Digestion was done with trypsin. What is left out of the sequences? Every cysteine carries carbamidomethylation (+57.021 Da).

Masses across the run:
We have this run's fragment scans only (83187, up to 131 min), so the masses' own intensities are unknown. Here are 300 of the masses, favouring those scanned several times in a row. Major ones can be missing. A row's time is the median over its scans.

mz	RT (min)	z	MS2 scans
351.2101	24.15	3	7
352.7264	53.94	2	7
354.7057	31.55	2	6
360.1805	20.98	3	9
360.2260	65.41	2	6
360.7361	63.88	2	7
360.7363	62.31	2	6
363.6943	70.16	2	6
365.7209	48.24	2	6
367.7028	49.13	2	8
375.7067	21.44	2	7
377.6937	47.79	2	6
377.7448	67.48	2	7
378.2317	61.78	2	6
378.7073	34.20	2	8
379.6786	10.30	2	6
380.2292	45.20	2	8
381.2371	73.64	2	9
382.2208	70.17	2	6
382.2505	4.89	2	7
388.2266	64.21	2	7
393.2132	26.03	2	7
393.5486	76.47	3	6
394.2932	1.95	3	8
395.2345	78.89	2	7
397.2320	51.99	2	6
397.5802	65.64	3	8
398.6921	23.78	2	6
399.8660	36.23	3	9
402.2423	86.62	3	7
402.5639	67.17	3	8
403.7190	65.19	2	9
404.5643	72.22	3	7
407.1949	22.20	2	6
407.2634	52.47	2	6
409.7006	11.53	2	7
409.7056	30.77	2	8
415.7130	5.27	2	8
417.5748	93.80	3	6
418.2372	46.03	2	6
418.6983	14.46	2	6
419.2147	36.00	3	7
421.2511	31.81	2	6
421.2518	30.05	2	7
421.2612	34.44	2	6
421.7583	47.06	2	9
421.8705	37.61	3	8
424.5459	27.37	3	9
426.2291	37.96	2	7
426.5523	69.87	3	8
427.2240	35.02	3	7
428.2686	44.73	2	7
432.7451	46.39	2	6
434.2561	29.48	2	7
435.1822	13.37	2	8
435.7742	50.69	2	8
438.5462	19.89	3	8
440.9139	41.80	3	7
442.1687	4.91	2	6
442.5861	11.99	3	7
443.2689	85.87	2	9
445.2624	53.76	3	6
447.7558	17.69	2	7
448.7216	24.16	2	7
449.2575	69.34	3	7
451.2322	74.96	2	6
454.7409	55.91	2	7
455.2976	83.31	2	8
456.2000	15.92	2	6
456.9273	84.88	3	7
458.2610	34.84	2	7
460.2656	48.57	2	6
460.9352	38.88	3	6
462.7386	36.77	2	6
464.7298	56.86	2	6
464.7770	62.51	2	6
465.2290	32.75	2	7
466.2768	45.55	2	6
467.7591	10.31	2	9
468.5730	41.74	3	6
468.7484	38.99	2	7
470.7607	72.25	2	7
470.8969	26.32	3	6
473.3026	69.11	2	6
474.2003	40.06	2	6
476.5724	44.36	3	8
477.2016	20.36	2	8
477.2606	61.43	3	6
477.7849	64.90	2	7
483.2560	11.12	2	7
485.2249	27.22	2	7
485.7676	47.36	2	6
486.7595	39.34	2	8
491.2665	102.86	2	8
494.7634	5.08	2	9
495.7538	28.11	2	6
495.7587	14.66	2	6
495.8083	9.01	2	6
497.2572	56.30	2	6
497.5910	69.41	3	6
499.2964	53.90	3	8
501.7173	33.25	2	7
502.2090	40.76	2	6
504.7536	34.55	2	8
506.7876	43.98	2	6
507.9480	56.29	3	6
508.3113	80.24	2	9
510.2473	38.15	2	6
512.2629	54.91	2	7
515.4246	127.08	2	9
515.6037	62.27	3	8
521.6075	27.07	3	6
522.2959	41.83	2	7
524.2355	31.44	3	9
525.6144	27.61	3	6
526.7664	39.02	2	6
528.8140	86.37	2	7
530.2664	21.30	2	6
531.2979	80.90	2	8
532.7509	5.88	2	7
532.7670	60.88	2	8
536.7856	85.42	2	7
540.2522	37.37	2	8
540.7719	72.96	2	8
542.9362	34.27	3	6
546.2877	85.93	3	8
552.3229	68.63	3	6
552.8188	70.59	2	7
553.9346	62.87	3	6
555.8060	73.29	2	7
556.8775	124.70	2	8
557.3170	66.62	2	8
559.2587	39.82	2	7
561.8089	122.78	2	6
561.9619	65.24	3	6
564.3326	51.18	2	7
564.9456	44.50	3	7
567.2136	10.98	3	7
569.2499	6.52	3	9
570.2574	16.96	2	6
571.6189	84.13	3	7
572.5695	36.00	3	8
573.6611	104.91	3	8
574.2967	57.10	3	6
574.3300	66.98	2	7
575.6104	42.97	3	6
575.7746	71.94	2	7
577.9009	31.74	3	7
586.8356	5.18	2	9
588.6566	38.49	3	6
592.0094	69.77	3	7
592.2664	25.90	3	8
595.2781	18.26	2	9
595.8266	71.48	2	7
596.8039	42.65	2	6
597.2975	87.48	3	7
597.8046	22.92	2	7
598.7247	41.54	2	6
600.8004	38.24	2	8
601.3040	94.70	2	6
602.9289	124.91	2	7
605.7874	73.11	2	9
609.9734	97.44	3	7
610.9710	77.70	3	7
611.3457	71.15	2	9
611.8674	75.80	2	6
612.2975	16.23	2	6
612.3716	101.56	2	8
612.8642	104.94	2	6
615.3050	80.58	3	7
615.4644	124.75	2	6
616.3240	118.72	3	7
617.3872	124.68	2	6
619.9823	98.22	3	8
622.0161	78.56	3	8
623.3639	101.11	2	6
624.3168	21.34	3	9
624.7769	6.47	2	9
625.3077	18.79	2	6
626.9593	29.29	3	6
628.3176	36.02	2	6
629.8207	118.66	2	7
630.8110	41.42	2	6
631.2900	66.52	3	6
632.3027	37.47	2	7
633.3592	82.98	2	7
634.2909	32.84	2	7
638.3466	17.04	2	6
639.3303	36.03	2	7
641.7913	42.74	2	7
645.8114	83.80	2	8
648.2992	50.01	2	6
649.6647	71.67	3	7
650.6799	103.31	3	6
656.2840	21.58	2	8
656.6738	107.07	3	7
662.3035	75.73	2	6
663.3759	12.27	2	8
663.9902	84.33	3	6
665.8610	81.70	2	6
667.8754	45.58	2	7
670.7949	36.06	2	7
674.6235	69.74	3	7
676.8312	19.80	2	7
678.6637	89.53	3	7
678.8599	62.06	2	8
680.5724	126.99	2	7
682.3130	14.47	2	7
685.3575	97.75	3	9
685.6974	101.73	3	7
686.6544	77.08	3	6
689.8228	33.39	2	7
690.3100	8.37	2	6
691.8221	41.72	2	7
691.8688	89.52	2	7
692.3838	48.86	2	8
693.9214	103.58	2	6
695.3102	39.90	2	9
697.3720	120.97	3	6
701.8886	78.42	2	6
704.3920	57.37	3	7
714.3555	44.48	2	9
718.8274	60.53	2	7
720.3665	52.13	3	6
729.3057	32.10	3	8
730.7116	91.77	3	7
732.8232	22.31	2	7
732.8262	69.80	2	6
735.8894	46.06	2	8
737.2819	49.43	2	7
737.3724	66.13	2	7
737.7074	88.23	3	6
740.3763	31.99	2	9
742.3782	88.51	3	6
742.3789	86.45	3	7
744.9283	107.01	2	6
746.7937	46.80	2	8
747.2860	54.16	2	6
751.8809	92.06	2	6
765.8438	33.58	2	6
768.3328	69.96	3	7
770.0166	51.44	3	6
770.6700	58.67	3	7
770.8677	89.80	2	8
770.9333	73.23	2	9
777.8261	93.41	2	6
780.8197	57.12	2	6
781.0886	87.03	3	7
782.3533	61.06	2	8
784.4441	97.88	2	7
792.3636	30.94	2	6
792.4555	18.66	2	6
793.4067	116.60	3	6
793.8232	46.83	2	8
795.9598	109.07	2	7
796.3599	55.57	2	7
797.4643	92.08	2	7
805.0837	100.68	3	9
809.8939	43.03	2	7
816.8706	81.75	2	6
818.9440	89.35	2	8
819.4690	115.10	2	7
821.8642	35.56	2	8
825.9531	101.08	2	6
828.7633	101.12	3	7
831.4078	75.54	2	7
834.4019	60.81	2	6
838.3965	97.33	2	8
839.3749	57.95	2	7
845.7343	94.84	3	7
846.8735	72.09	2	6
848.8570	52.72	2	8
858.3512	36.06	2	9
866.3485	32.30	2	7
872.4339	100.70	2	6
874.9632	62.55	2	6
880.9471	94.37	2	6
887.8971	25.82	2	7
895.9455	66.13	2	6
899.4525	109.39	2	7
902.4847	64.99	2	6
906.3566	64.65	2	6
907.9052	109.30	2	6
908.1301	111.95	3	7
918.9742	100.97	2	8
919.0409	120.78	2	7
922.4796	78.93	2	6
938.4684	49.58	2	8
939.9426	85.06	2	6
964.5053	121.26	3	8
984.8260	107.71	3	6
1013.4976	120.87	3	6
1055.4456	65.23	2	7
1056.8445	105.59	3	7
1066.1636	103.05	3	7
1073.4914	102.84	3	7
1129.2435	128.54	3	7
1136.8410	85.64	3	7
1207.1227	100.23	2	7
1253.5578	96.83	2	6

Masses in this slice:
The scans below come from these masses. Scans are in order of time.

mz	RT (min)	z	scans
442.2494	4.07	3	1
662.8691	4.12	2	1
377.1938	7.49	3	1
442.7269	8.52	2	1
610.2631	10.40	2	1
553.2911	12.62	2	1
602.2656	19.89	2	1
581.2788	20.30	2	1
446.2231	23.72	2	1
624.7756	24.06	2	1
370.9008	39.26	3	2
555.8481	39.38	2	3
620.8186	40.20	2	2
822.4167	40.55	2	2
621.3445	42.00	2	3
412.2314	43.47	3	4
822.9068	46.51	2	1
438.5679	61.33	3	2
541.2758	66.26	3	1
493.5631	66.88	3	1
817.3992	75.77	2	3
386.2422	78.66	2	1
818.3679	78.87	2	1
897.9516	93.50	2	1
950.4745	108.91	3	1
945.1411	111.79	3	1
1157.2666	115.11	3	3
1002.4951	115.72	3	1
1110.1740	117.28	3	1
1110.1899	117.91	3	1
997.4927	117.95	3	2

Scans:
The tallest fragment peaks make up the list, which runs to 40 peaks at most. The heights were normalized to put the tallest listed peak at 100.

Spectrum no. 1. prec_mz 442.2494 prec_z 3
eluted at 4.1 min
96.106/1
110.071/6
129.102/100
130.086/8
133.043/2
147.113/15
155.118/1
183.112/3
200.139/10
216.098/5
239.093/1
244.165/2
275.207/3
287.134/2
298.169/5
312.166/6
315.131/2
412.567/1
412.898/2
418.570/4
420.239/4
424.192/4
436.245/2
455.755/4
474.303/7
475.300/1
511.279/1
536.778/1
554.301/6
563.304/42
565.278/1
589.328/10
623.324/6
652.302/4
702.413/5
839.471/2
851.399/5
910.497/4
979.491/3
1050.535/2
Match: AKSQAHIDAGAKK, 0.99
Interpreted peaks: 110.071 (immonium H), 129.102 (y1-H2O), 130.086 (y1-NH3), 147.113 (y1), 183.112 (b2-NH3), 200.139 (b2), 216.098 (int(SQ)), 275.207 (y2), 287.134 (int(SQA)), 312.166 (b6 2+), 315.131 (int(DAGA)), 418.570 (y12 3+), 420.239 (y8 2+), 424.192 (int(SQAH)), 436.245 (precursor-H2O 3+), 455.755 (y9 2+), 474.303 (y5), 511.279 (y10-NH3 2+), 554.301 (y11-H2O 2+), 563.304 (y11 2+), 589.328 (y6), 623.324 (b6), 702.413 (y7), 839.471 (y8), 979.491 (b10), 1050.535 (b11)

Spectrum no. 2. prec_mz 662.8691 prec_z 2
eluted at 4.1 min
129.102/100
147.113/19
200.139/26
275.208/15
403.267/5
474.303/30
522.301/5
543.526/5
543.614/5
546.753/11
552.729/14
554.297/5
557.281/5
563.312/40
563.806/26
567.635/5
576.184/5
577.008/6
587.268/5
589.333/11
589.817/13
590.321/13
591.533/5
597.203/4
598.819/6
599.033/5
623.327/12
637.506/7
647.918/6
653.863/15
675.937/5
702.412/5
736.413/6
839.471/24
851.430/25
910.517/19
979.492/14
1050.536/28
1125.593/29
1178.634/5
The same neutral mass as scan 1, at another charge and at about the same time. The peaks in common include scan 1's b11, y1, y2, y5, y6, y7, y8 and y11 2+.
Match: AKSQAHIDAGAKK, 0.99
Interpreted peaks: 129.102 (y1-H2O), 147.113 (y1), 200.139 (b2), 275.208 (y2), 403.267 (y4), 474.303 (y5), 554.297 (y11-H2O 2+), 563.312 (y11 2+), 589.333 (y6), 589.817 (b12 2+), 590.321 (b12 2+ isotope), 623.327 (b6), 653.863 (precursor-H2O 2+), 702.412 (y7), 736.413 (b7), 839.471 (y8), 851.430 (b8), 910.517 (y9), 979.492 (b10), 1050.536 (b11), 1125.593 (y11), 1178.634 (b12)

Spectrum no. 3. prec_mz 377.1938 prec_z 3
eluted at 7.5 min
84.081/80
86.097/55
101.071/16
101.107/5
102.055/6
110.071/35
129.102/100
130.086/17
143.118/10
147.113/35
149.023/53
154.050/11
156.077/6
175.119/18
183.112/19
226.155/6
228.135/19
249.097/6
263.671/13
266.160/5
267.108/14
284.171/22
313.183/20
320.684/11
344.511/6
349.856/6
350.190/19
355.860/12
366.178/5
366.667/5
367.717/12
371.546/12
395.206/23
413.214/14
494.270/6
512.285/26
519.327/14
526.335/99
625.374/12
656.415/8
Match: M(+15.99)NDKLVEHK, 0.99
Interpreted peaks: 84.081 (immonium K-NH3), 86.097 (immonium L/I), 101.107 (immonium K), 102.055 (immonium E), 110.071 (immonium H), 129.102 (y1-H2O), 130.086 (y1-NH3), 147.113 (y1), 266.160 (y2-H2O), 284.171 (y2), 313.183 (y5 2+), 355.860 (precursor-CH4SO 3+), 366.178 (int(VEH)), 395.206 (y3-H2O), 413.214 (y3), 494.270 (y4-H2O), 512.285 (y4), 625.374 (y5)

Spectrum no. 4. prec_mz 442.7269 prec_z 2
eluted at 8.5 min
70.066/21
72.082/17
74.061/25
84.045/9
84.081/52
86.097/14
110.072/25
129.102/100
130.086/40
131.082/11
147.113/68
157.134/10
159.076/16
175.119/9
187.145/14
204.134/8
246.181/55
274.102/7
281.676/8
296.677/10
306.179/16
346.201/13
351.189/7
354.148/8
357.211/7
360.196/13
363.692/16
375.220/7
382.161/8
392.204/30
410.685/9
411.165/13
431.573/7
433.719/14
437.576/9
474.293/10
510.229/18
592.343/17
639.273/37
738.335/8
Match: TGDHVEVK, 0.99
Interpreted peaks: 72.082 (immonium V), 74.061 (a1), 84.045 (immonium E-H2O), 84.081 (immonium K-NH3), 110.072 (immonium H), 129.102 (y1-H2O), 130.086 (y1-NH3), 131.082 (a2), 147.113 (y1), 159.076 (b2), 246.181 (y2), 274.102 (b3), 306.179 (y5 2+), 357.211 (y3-H2O), 363.692 (y6 2+), 375.220 (y3), 392.204 (y7 2+), 411.165 (b4), 433.719 (precursor-H2O 2+), 474.293 (y4), 510.229 (b5), 639.273 (b6), 738.335 (b7)

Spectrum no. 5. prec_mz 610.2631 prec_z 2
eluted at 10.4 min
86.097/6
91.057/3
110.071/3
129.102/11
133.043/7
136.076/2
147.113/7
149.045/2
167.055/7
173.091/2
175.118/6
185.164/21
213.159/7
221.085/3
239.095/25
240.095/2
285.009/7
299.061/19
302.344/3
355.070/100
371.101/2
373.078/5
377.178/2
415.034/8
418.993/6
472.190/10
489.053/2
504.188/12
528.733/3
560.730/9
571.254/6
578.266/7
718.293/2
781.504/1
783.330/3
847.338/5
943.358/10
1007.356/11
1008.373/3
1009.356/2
Match: VLCEM(+15.99)GHSDR, 0.99
Interpreted peaks: 86.097 (immonium L/I), 110.071 (immonium H), 133.043 (immonium C(cam)), 175.118 (y1), 185.164 (a2), 213.159 (b2), 377.178 (y3), 472.190 (y8-CH4SO 2+), 504.188 (y8 2+), 528.733 (y9-CH4SO 2+), 560.730 (y9 2+), 571.254 (y5), 578.266 (precursor-CH4SO 2+), 718.293 (y6), 847.338 (y7), 1007.356 (y8)

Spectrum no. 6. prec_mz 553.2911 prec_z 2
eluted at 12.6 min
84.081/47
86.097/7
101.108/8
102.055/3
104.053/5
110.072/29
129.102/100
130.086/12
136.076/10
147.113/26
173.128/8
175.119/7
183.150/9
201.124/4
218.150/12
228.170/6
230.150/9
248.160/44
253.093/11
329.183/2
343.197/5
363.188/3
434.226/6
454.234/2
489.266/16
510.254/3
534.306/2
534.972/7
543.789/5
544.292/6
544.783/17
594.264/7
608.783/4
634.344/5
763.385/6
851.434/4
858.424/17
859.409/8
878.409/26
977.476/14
Match: KVDETVADTK, 0.99
Interpreted peaks: 84.081 (immonium K-NH3), 101.108 (a1), 102.055 (immonium E), 129.102 (y1-H2O), 130.086 (y1-NH3), 147.113 (y1), 173.128 (int(TV-CO)), 201.124 (int(TV)), 228.170 (b2), 230.150 (y2-H2O), 248.160 (y2), 343.197 (b3), 363.188 (y3), 434.226 (y4), 454.234 (b4-H2O), 544.292 (precursor-H2O 2+), 544.783 (precursor-NH3 2+), 634.344 (y6), 763.385 (y7), 858.424 (b8), 878.409 (y8), 977.476 (y9)

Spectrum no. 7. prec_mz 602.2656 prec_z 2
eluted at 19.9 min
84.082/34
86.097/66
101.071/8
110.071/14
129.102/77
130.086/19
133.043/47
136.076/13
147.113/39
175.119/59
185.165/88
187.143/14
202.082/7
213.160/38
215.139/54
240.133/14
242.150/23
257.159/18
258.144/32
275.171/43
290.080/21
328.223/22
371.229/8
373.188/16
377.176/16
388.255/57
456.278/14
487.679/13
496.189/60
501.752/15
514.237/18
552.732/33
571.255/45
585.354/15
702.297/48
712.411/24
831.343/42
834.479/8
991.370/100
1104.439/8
Relative to scan 5, the neutral mass is about 16.00 Da lighter. Recurring here: that scan's b2, y1, y3 and y5. Moved by the same mass, divided by the ion's charge: scan 5's y6 to 702.297, y7 to 831.343, y8 to 991.370, y8 2+ to 496.189, y9 2+ to 552.732.
Match: VLCEMGHSDR, 0.99
Interpreted peaks: 86.097 (immonium L/I), 110.071 (immonium H), 133.043 (immonium C(cam)), 175.119 (y1), 185.165 (a2), 213.160 (b2), 290.080 (int(CE)), 373.188 (b3), 377.176 (y3), 487.679 (y8-NH3 2+), 496.189 (y8 2+), 514.237 (y4), 552.732 (y9 2+), 571.255 (y5), 702.297 (y6), 831.343 (y7), 991.370 (y8)

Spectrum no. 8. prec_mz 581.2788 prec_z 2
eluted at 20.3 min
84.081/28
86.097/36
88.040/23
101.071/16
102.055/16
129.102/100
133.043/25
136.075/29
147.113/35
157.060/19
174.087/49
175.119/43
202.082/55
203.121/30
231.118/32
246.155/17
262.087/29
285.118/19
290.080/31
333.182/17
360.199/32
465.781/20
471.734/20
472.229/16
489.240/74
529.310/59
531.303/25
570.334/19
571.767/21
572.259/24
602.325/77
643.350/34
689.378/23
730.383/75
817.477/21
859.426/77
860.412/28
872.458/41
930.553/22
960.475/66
Match: NSTEQIENAR, 0.99
Interpreted peaks: 86.097 (immonium L/I), 101.071 (immonium Q), 102.055 (immonium E), 174.087 (a2), 175.119 (y1), 202.082 (b2), 246.155 (y2), 285.118 (b3-H2O), 360.199 (y3), 471.734 (y8-H2O 2+), 472.229 (y8-NH3 2+), 489.240 (y4), 602.325 (y5), 730.383 (y6), 859.426 (y7), 960.475 (y8)

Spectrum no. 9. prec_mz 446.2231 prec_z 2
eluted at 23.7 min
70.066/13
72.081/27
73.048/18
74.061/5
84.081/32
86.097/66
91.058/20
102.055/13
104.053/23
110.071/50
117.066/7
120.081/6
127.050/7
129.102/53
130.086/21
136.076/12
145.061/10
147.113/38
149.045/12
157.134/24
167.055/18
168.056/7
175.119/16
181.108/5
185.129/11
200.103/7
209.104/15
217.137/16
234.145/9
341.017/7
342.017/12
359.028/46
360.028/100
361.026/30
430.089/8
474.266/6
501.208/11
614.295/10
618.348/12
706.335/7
Match: HAYEIMK, 0.98
Interpreted peaks: 84.081 (immonium K-NH3), 86.097 (immonium L/I), 102.055 (immonium E), 104.053 (immonium M), 110.071 (immonium H), 129.102 (y1-H2O), 130.086 (y1-NH3), 136.076 (immonium Y), 147.113 (y1), 181.108 (a2), 209.104 (b2), 501.208 (b4), 614.295 (b5)

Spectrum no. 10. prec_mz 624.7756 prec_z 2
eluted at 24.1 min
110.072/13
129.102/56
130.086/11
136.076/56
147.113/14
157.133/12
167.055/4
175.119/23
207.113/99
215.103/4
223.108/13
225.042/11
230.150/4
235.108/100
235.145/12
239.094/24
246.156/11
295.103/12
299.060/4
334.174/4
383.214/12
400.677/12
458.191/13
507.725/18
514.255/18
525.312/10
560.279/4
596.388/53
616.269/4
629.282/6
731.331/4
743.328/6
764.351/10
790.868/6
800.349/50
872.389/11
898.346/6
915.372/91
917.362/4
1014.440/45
Match: AYVDGNDMHAR, 0.99
Interpreted peaks: 110.072 (immonium H), 136.076 (immonium Y), 175.119 (y1), 207.113 (a2), 215.103 (int(VD)), 235.108 (b2), 246.156 (y2), 334.174 (b3), 383.214 (y3), 400.677 (y7 2+), 458.191 (y8 2+), 507.725 (y9 2+), 514.255 (y4), 629.282 (y5), 743.328 (y6), 800.349 (y7), 898.346 (y8-NH3), 915.372 (y8), 1014.440 (y9)

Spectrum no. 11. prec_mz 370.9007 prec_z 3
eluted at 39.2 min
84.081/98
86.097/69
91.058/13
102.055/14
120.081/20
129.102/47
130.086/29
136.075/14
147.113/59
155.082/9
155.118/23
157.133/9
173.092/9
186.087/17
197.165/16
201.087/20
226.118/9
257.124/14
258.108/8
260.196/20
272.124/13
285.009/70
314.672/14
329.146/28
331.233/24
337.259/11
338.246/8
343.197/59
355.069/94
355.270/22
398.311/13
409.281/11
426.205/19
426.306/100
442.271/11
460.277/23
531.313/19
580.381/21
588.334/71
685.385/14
Match: KLLAPGAEAIK, 0.99
Interpreted peaks: 84.081 (immonium K-NH3), 86.097 (immonium L/I), 102.055 (immonium E), 129.102 (y1-H2O), 130.086 (y1-NH3), 147.113 (y1), 155.082 (int(PG)), 173.092 (int(AE-CO)), 201.087 (int(AE)), 226.118 (int(APG)), 258.108 (int(GAE)), 260.196 (y2), 272.124 (int(AEA)), 329.146 (int(GAEA)), 331.233 (y3), 337.259 (b3-H2O), 338.246 (b3-NH3), 343.197 (y7 2+), 355.270 (b3), 398.311 (a4), 409.281 (b4-NH3), 426.306 (b4), 460.277 (y4), 531.313 (y5), 580.381 (b6), 588.334 (y6), 685.385 (y7)

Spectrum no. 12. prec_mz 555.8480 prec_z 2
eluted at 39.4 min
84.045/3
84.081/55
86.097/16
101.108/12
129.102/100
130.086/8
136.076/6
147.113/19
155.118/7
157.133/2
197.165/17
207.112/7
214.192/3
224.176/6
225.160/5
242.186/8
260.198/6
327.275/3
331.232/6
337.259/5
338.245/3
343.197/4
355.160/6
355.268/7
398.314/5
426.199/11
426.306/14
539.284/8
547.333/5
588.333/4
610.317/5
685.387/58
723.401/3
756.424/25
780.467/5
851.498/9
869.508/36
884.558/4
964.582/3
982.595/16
The same neutral mass as scan 11, at another charge and at about the same time. The peaks in common include scan 11's b3, b4, y1, y2, y3, y6, y7 and y7 2+.
Match: KLLAPGAEAIK, 0.99
Interpreted peaks: 84.045 (immonium E-H2O), 84.081 (immonium K-NH3), 86.097 (immonium L/I), 101.108 (a1), 129.102 (y1-H2O), 130.086 (y1-NH3), 147.113 (y1), 214.192 (a2), 224.176 (b2-H2O), 225.160 (b2-NH3), 242.186 (b2), 260.198 (y2), 327.275 (a3), 331.232 (y3), 337.259 (b3-H2O), 338.245 (b3-NH3), 343.197 (y7 2+), 355.160 (int(PGAE)), 355.268 (b3), 398.314 (a4), 426.199 (int(PGAEA)), 426.306 (b4), 539.284 (int(PGAEAI)), 547.333 (precursor-NH3 2+), 588.333 (y6), 685.387 (y7), 756.424 (y8), 780.467 (b8), 851.498 (b9), 869.508 (y9), 964.582 (b10), 982.595 (y10)

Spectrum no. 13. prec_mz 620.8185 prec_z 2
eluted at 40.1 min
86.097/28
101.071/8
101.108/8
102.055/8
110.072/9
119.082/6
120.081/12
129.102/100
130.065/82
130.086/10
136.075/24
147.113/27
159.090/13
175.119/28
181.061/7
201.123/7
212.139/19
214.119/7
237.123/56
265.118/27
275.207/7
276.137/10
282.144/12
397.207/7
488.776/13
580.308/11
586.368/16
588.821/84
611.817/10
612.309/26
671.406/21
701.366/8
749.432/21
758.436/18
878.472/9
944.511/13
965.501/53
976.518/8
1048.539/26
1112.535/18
Match: KM(+15.99)SEYGLQLR, 0.90
Interpreted peaks: 86.097 (immonium L/I), 101.071 (immonium Q), 101.108 (a1), 102.055 (immonium E), 136.075 (immonium Y), 175.119 (y1), 212.139 (b2-CH4SO), 276.137 (b2), 586.368 (y5), 588.821 (precursor-CH4SO 2+), 611.817 (precursor-H2O 2+), 612.309 (precursor-NH3 2+), 749.432 (y6), 878.472 (y7), 965.501 (y8), 1048.539 (y9-CH4SO), 1112.535 (y9)

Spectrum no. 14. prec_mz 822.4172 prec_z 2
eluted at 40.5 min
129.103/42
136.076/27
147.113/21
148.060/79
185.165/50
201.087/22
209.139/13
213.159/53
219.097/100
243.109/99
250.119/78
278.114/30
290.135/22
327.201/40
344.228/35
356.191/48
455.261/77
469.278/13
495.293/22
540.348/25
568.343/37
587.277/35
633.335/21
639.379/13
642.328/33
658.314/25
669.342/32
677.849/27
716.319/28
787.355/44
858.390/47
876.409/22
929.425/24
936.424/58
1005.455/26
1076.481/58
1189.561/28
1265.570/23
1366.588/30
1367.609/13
Match: VLNQIAEKNGSEAAAE, 0.99
Interpreted peaks: 148.060 (y1), 185.165 (a2), 201.087 (y2-H2O), 213.159 (b2), 219.097 (y2), 243.109 (int(NQ)), 290.135 (y3), 327.201 (b3), 356.191 (int(LNQ)), 455.261 (b4), 469.278 (int(LNQI)), 540.348 (a5), 568.343 (b5), 633.335 (b12-H2O 2+), 639.379 (b6), 642.328 (b12 2+), 669.342 (b13-NH3 2+), 677.849 (b13 2+), 858.390 (y9-H2O), 876.409 (y9), 1005.455 (y10), 1076.481 (y11), 1189.561 (y12)

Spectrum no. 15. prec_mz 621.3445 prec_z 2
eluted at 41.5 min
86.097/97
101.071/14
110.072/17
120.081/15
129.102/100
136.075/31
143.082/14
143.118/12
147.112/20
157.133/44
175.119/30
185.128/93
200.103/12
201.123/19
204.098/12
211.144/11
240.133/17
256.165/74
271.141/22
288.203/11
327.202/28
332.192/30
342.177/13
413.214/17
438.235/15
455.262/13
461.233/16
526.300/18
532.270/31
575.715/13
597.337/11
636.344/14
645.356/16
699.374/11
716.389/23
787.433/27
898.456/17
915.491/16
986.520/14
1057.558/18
Match: LAAAQAAIAEKNA, 0.99
Interpreted peaks: 86.097 (immonium L/I), 101.071 (immonium Q), 143.082 (int(AA)), 157.133 (a2), 185.128 (b2), 200.103 (int(AQ)), 204.098 (y2), 256.165 (b3), 271.141 (int(AAQ)), 327.202 (b4), 332.192 (y3), 342.177 (int(AAAQ)), 438.235 (b5-NH3), 455.262 (b5), 461.233 (y4), 526.300 (b6), 532.270 (y5), 597.337 (b7), 645.356 (y6), 699.374 (y7-NH3), 716.389 (y7), 787.433 (y8), 898.456 (y9-NH3), 915.491 (y9), 986.520 (y10), 1057.558 (y11)

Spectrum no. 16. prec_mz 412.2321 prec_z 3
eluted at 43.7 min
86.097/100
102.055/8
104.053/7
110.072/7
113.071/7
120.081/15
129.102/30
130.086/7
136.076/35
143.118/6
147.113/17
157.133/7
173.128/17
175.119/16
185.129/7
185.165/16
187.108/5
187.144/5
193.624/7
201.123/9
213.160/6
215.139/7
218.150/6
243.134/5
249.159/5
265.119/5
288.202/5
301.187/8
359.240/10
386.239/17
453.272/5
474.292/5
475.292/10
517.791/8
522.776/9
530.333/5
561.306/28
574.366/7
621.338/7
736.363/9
Match: no confident match

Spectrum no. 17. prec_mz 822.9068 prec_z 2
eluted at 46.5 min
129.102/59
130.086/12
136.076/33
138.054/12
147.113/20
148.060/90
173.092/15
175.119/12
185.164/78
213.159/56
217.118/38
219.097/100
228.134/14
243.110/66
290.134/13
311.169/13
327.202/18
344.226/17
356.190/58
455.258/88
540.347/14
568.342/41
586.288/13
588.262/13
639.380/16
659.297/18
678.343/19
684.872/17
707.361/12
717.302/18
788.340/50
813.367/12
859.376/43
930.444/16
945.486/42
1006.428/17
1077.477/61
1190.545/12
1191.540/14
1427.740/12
Against scan 14, the neutral mass is about 0.98 Da heavier. Recurring here: scan 14's b2, b3, b4, b5, b6, y1, y2 and y3. Shifted by that mass, divided by the ion's charge: scan 14's b13 2+ to 678.343, y10 to 1006.428, y11 to 1077.477, y12 to 1190.545.
Match: VLNQIAEKN(+0.98)GSEAAAE, 0.90
Interpreted peaks: 148.060 (y1), 185.164 (a2), 213.159 (b2), 219.097 (y2), 228.134 (int(LN)), 243.110 (int(NQ)), 290.134 (y3), 327.202 (b3), 356.190 (int(LNQ)), 455.258 (b4), 540.347 (a5), 568.342 (b5), 639.380 (b6), 678.343 (b13 2+), 859.376 (y9-H2O), 1006.428 (y10), 1077.477 (y11), 1190.545 (y12), 1191.540 (y12 isotope)

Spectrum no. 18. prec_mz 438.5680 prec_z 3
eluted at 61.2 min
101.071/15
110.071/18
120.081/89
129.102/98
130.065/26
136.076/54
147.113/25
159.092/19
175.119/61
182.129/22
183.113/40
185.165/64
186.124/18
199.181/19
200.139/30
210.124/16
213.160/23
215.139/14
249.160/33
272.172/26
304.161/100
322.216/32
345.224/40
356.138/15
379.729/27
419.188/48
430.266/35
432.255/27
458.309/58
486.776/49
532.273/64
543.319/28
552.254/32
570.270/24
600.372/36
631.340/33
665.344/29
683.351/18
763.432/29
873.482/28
Match: MSHITIVLDER, 0.99
Interpreted peaks: 110.071 (immonium H), 175.119 (y1), 304.161 (y2), 356.138 (b3), 419.188 (y3), 532.273 (y4), 552.254 (b5-H2O), 570.270 (b5), 631.340 (y5), 665.344 (b6-H2O), 683.351 (b6)

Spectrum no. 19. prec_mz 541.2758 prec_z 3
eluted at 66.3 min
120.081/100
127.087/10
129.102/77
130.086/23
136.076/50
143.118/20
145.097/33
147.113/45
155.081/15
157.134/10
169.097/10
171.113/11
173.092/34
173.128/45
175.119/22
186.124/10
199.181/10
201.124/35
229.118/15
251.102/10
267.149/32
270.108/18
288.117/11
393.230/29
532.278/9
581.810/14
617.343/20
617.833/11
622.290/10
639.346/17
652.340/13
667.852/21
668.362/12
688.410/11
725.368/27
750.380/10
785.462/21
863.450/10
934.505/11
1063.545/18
Match: unknown

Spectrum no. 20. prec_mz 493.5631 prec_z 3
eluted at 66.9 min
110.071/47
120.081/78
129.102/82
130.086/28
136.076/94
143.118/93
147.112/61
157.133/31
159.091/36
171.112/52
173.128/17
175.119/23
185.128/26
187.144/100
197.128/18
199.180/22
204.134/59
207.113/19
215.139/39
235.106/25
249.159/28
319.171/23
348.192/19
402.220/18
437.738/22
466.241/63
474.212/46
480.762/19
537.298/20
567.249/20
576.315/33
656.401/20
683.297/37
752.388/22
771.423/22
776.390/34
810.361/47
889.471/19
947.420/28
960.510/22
Match: ITMWHGFSEADGK, 0.99
Interpreted peaks: 110.071 (immonium H), 120.081 (immonium F), 129.102 (y1-H2O), 130.086 (y1-NH3), 147.112 (y1), 159.091 (immonium W), 187.144 (a2), 197.128 (b2-H2O), 204.134 (y2), 207.113 (int(FS-CO)), 215.139 (b2), 235.106 (int(FS)), 474.212 (y9 2+), 567.249 (y10 2+), 683.297 (y12 2+), 810.361 (y8), 947.420 (y9)

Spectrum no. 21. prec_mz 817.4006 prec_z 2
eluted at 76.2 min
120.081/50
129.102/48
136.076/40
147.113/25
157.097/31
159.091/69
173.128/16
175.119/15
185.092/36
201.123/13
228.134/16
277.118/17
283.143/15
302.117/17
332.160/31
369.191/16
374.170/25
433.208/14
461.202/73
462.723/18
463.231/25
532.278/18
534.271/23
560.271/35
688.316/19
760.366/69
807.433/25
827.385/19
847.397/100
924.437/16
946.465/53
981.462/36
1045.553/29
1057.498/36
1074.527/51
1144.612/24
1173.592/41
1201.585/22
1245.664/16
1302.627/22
Match: SPFEVQVGP(+15.99)E(+14.02)AGMQK, 0.90
Interpreted peaks: 120.081 (immonium F), 129.102 (y1-H2O), 147.113 (y1), 157.097 (a2), 185.092 (b2), 228.134 (int(VQ)), 277.118 (int(FE)), 332.160 (b3), 374.170 (int(PFE)), 433.208 (a4), 461.202 (b4), 463.231 (y4), 532.278 (a5), 534.271 (y5), 560.271 (b5), 827.385 (b8-NH3), 847.397 (y8), 946.465 (y9), 1057.498 (y10-NH3), 1074.527 (y10), 1173.592 (y11), 1302.627 (y12)

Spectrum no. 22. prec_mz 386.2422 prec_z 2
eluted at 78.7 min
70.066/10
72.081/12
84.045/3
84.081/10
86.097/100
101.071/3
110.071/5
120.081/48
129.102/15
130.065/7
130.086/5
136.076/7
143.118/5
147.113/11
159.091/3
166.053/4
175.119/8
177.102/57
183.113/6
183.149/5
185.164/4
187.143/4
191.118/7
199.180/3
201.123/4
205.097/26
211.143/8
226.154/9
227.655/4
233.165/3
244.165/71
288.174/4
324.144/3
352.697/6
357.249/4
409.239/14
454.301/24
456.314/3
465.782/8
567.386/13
Match: GFLPLPK, 0.85
Interpreted peaks: 70.066 (immonium P), 84.081 (immonium K-NH3), 86.097 (immonium L/I), 120.081 (immonium F), 129.102 (y1-H2O), 130.086 (y1-NH3), 147.113 (y1), 177.102 (a2), 183.149 (int(LP-CO)), 205.097 (b2), 211.143 (int(LP)), 226.154 (y2-H2O), 227.655 (y4 2+), 244.165 (y2), 357.249 (y3), 454.301 (y4), 567.386 (y5)

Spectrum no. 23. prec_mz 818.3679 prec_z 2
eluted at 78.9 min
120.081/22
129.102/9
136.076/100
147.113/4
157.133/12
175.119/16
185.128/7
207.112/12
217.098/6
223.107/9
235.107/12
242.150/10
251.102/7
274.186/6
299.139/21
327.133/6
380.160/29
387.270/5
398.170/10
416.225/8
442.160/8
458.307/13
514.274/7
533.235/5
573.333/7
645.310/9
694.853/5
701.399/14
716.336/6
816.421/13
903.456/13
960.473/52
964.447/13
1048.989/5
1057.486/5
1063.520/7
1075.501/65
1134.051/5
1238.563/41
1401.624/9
Match: FSYYDGSDQDALVR, 0.99
Interpreted peaks: 120.081 (immonium F), 136.076 (immonium Y), 175.119 (y1), 207.112 (a2), 217.098 (b2-H2O), 223.107 (int(SY-CO)), 235.107 (b2), 251.102 (int(SY)), 274.186 (y2), 299.139 (int(YY-CO)), 327.133 (int(YY)), 380.160 (b3-H2O), 387.270 (y3), 398.170 (b3), 442.160 (int(YYD)), 458.307 (y4), 573.333 (y5), 701.399 (y6), 816.421 (y7), 903.456 (y8), 960.473 (y9), 1057.486 (y10-H2O), 1075.501 (y10), 1238.563 (y11), 1401.624 (y12)
Further peaks fit a co-eluting peptide: ALGISPFHEHAEVVFTANDSGPR [z=3] - 185.128 (b2), 242.150 (b3), 416.225 (y4), 716.336 (y7), 964.447 (y9), 1063.520 (y10)

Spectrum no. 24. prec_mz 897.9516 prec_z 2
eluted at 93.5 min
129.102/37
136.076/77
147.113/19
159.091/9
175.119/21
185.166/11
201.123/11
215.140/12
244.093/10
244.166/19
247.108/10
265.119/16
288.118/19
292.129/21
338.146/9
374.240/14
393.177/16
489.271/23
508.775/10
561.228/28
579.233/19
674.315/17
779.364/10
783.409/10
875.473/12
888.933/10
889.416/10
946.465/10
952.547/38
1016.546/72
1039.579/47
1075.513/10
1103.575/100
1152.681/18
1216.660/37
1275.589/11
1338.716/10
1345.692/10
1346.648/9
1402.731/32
Match: GAYTGEISPAM(+15.99)LVDAGVK, 0.99
Interpreted peaks: 129.102 (y1-H2O), 136.076 (immonium Y), 147.113 (y1), 201.123 (int(IS)), 244.093 (int(DAG)), 247.108 (int(YT-H2O)), 265.119 (int(YT)), 288.118 (int(TGE)), 292.129 (b3), 374.240 (y4), 393.177 (b4), 489.271 (y5), 508.775 (y10 2+), 561.228 (b6-H2O), 674.315 (b7-H2O), 779.364 (b8), 952.547 (y10-CH4SO), 1016.546 (y10), 1039.579 (y11-CH4SO), 1103.575 (y11), 1216.660 (y12), 1345.692 (y13), 1402.731 (y14)

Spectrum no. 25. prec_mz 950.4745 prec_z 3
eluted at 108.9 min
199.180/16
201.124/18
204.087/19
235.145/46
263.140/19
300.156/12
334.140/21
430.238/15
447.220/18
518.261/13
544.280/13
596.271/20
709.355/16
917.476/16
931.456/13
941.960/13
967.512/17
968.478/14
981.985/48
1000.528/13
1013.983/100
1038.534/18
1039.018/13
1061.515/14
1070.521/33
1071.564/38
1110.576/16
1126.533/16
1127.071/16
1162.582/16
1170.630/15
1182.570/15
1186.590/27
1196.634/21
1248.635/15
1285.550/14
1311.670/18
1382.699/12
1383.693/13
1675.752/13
Match: YVFDAIIPADM(+15.99)VDADTKYFINPTGR with an M+1 precursor, 0.85; YVFDAIIP(+15.99)ADMVDADTKYFINPTGR with an M+1 precursor, 0.05
The fragments leave the site open.
Interpreted peaks for the leading candidate: 235.145 (a2), 263.140 (b2), 300.156 (int(DAI)), 334.140 (int(FDA)), 430.238 (y4), 447.220 (int(FDAI)), 544.280 (y5), 596.271 (b5), 709.355 (b6), 967.512 (y8), 981.985 (y18-CH4SO 2+), 1013.983 (y18 2+), 1061.515 (y19-H2O 2+), 1070.521 (y19 2+), 1127.071 (y20 2+), 1162.582 (y21 2+), 1196.634 (y10), 1311.670 (y11), 1382.699 (y12), 1383.693 (y12 isotope)

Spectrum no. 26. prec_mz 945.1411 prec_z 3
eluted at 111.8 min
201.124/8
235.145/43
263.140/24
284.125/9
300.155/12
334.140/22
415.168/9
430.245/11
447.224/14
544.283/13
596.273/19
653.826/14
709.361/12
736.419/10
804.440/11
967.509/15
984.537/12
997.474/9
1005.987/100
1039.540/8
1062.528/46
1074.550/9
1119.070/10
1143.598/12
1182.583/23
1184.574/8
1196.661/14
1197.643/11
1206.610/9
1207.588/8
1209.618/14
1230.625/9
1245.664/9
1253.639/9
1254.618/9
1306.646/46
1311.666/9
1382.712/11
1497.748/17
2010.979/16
Match: YVFDAIIPADMVDADTKYFINPTGR with an M+1 precursor, 0.99
Interpreted peaks: 235.145 (a2), 263.140 (b2), 284.125 (int(PAD)), 300.155 (int(DAI)), 334.140 (int(FDA)), 415.168 (int(PADM)), 430.245 (y4), 447.224 (int(FDAI)), 544.283 (y5), 596.273 (b5), 709.361 (b6), 804.440 (y7), 967.509 (y8), 997.474 (y18-NH3 2+), 1005.987 (y18 2+), 1062.528 (y19 2+), 1119.070 (y20 2+), 1196.661 (y10), 1311.666 (y11), 1382.712 (y12), 1497.748 (y13), 2010.979 (y18)

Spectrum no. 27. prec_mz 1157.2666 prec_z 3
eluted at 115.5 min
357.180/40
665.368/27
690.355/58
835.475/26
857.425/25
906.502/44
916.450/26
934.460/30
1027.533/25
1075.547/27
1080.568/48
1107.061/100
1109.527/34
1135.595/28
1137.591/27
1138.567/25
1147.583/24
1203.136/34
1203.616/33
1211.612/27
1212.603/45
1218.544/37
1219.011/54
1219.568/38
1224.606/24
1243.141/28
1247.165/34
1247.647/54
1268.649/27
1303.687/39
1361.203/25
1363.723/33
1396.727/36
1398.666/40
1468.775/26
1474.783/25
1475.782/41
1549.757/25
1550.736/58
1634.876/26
Match: GLSFETLDAIQ(+0.98)KLTGEMPLVLHGGTGIPADM(+15.99)IK, 0.20; GLSFETLDAIQKLTGEMPLVLHGGTGIPADM(+15.99)IK with an M+1 precursor, 0.20
A deamidated peptide is hard to tell from a heavier isotope of the unmodified one.
Interpreted peaks for the leading candidate: 690.355 (y6), 916.450 (b9-H2O), 934.460 (b9), 1075.547 (y11), 1203.136 (y23-H2O 2+), 1203.616 (y23-NH3 2+), 1212.603 (y12), 1468.775 (y28 2+), 1474.783 (b29 2+), 1634.876 (y16)

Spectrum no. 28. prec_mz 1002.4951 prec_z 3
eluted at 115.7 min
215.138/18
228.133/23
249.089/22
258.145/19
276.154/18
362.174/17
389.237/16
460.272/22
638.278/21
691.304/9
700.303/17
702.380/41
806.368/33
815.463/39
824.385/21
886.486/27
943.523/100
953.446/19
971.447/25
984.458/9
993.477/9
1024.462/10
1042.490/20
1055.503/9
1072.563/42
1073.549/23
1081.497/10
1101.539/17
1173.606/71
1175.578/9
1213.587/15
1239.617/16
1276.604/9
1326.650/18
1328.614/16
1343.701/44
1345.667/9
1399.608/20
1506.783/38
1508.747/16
Match: M(+15.99)TLFESVFAGNDAVYGLTEGAINQAIEK with an M+1 precursor, 0.99
Interpreted peaks: 215.138 (int(TL)), 228.133 (int(IN)), 249.089 (b2), 258.145 (y2-H2O), 276.154 (y2), 362.174 (b3), 389.237 (y3), 460.272 (y4), 638.278 (b5), 702.380 (y6), 806.368 (b7-H2O), 815.463 (y7), 824.385 (b7), 886.486 (y8), 943.523 (y9), 953.446 (b8-H2O), 971.447 (b8), 1024.462 (b9-H2O), 1042.490 (b9), 1072.563 (y10), 1081.497 (b10-H2O), 1173.606 (y11), 1175.578 (y23-NH3 2+), 1239.617 (y24-H2O 2+), 1343.701 (y13), 1399.608 (b13), 1506.783 (y14)

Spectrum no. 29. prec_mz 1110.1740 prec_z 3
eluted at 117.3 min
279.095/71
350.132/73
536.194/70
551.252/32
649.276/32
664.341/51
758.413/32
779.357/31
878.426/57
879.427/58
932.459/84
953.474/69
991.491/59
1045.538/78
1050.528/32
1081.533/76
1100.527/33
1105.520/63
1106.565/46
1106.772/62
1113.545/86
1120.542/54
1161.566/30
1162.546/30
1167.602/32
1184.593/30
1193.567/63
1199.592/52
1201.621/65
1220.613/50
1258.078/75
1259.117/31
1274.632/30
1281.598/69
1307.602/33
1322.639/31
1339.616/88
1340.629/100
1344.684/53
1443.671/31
Match: YDAADIYECPVCIVESEIHM(+15.99)VQALEDIK with an M+2 precursor, 0.85
Interpreted peaks: 279.095 (b2), 350.132 (b3), 536.194 (b5), 649.276 (b6), 1113.545 (y19 2+), 1161.566 (y20-CH4SO 2+), 1193.567 (y20 2+), 1199.592 (y10), 1258.078 (y21 2+), 1339.616 (y22 2+)

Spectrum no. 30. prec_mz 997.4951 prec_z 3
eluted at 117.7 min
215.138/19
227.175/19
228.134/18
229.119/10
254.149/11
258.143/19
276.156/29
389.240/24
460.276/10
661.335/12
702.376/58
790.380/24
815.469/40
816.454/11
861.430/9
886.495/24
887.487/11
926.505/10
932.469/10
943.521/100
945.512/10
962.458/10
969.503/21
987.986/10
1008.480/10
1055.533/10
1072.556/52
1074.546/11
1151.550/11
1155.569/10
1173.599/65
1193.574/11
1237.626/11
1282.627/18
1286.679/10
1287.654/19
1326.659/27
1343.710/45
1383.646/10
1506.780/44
Match: MTLFESVFAGNDAVYGLTEGAINQAIEK with an M+2 precursor, 0.85
Interpreted peaks: 215.138 (int(TL)), 228.134 (int(IN)), 258.143 (y2-H2O), 276.156 (y2), 389.240 (y3), 460.276 (y4), 702.376 (y6), 790.380 (b7-H2O), 815.469 (y7), 886.495 (y8), 926.505 (y9-NH3), 943.521 (y9), 1008.480 (b9-H2O), 1055.533 (y10-NH3), 1072.556 (y10), 1173.599 (y11), 1286.679 (y12), 1343.710 (y13), 1383.646 (b13), 1506.780 (y14)

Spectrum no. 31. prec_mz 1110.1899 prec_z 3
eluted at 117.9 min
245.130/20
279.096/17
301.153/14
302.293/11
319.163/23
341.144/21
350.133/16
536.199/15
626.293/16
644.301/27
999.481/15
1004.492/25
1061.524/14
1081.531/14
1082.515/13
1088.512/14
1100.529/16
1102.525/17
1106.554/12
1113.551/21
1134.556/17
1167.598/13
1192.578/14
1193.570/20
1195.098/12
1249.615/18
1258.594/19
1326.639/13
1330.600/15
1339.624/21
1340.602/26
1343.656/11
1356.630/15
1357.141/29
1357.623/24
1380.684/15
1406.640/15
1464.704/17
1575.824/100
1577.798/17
Match: YDAADIYECPVCIVESEIHM(+15.99)VQALEDIK with an M+2 precursor, 0.55
Interpreted peaks: 279.096 (b2), 350.133 (b3), 536.199 (b5), 1113.551 (y19 2+), 1193.570 (y20 2+), 1339.624 (y22 2+)

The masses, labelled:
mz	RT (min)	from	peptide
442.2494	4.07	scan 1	AKSQAHIDAGAKK
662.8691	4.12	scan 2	AKSQAHIDAGAKK
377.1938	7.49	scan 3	M(+15.99)NDKLVEHK
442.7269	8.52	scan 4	TGDHVEVK
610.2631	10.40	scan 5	VLCEM(+15.99)GHSDR
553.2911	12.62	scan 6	KVDETVADTK
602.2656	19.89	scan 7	VLCEMGHSDR
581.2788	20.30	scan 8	NSTEQIENAR
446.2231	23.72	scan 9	HAYEIMK
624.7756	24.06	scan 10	AYVDGNDMHAR
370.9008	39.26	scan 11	KLLAPGAEAIK
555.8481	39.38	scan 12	KLLAPGAEAIK
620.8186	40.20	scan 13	KM(+15.99)SEYGLQLR
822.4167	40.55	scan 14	VLNQIAEKNGSEAAAE
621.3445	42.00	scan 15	LAAAQAAIAEKNA
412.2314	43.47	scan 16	unlabelled
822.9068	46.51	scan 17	VLNQIAEKN(+0.98)GSEAAAE
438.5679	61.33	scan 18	MSHITIVLDER
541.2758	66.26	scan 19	unlabelled
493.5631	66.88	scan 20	ITMWHGFSEADGK
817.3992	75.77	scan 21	SPFEVQVGP(+15.99)E(+14.02)AGMQK
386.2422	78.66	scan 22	GFLPLPK
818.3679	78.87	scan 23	FSYYDGSDQDALVR
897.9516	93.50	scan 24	GAYTGEISPAM(+15.99)LVDAGVK
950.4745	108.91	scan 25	YVFDAIIPADM(+15.99)VDADTKYFINPTGR with an M+1 precursor (site uncertain)
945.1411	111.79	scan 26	YVFDAIIPADMVDADTKYFINPTGR with an M+1 precursor
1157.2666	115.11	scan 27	GLSFETLDAIQ(+0.98)KLTGEMPLVLHGGTGIPADM(+15.99)IK (only a guess)
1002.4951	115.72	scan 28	M(+15.99)TLFESVFAGNDAVYGLTEGAINQAIEK with an M+1 precursor
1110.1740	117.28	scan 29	YDAADIYECPVCIVESEIHM(+15.99)VQALEDIK with an M+2 precursor
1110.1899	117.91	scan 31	YDAADIYECPVCIVESEIHM(+15.99)VQALEDIK with an M+2 precursor (uncertain)
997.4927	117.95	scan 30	MTLFESVFAGNDAVYGLTEGAINQAIEK with an M+2 precursor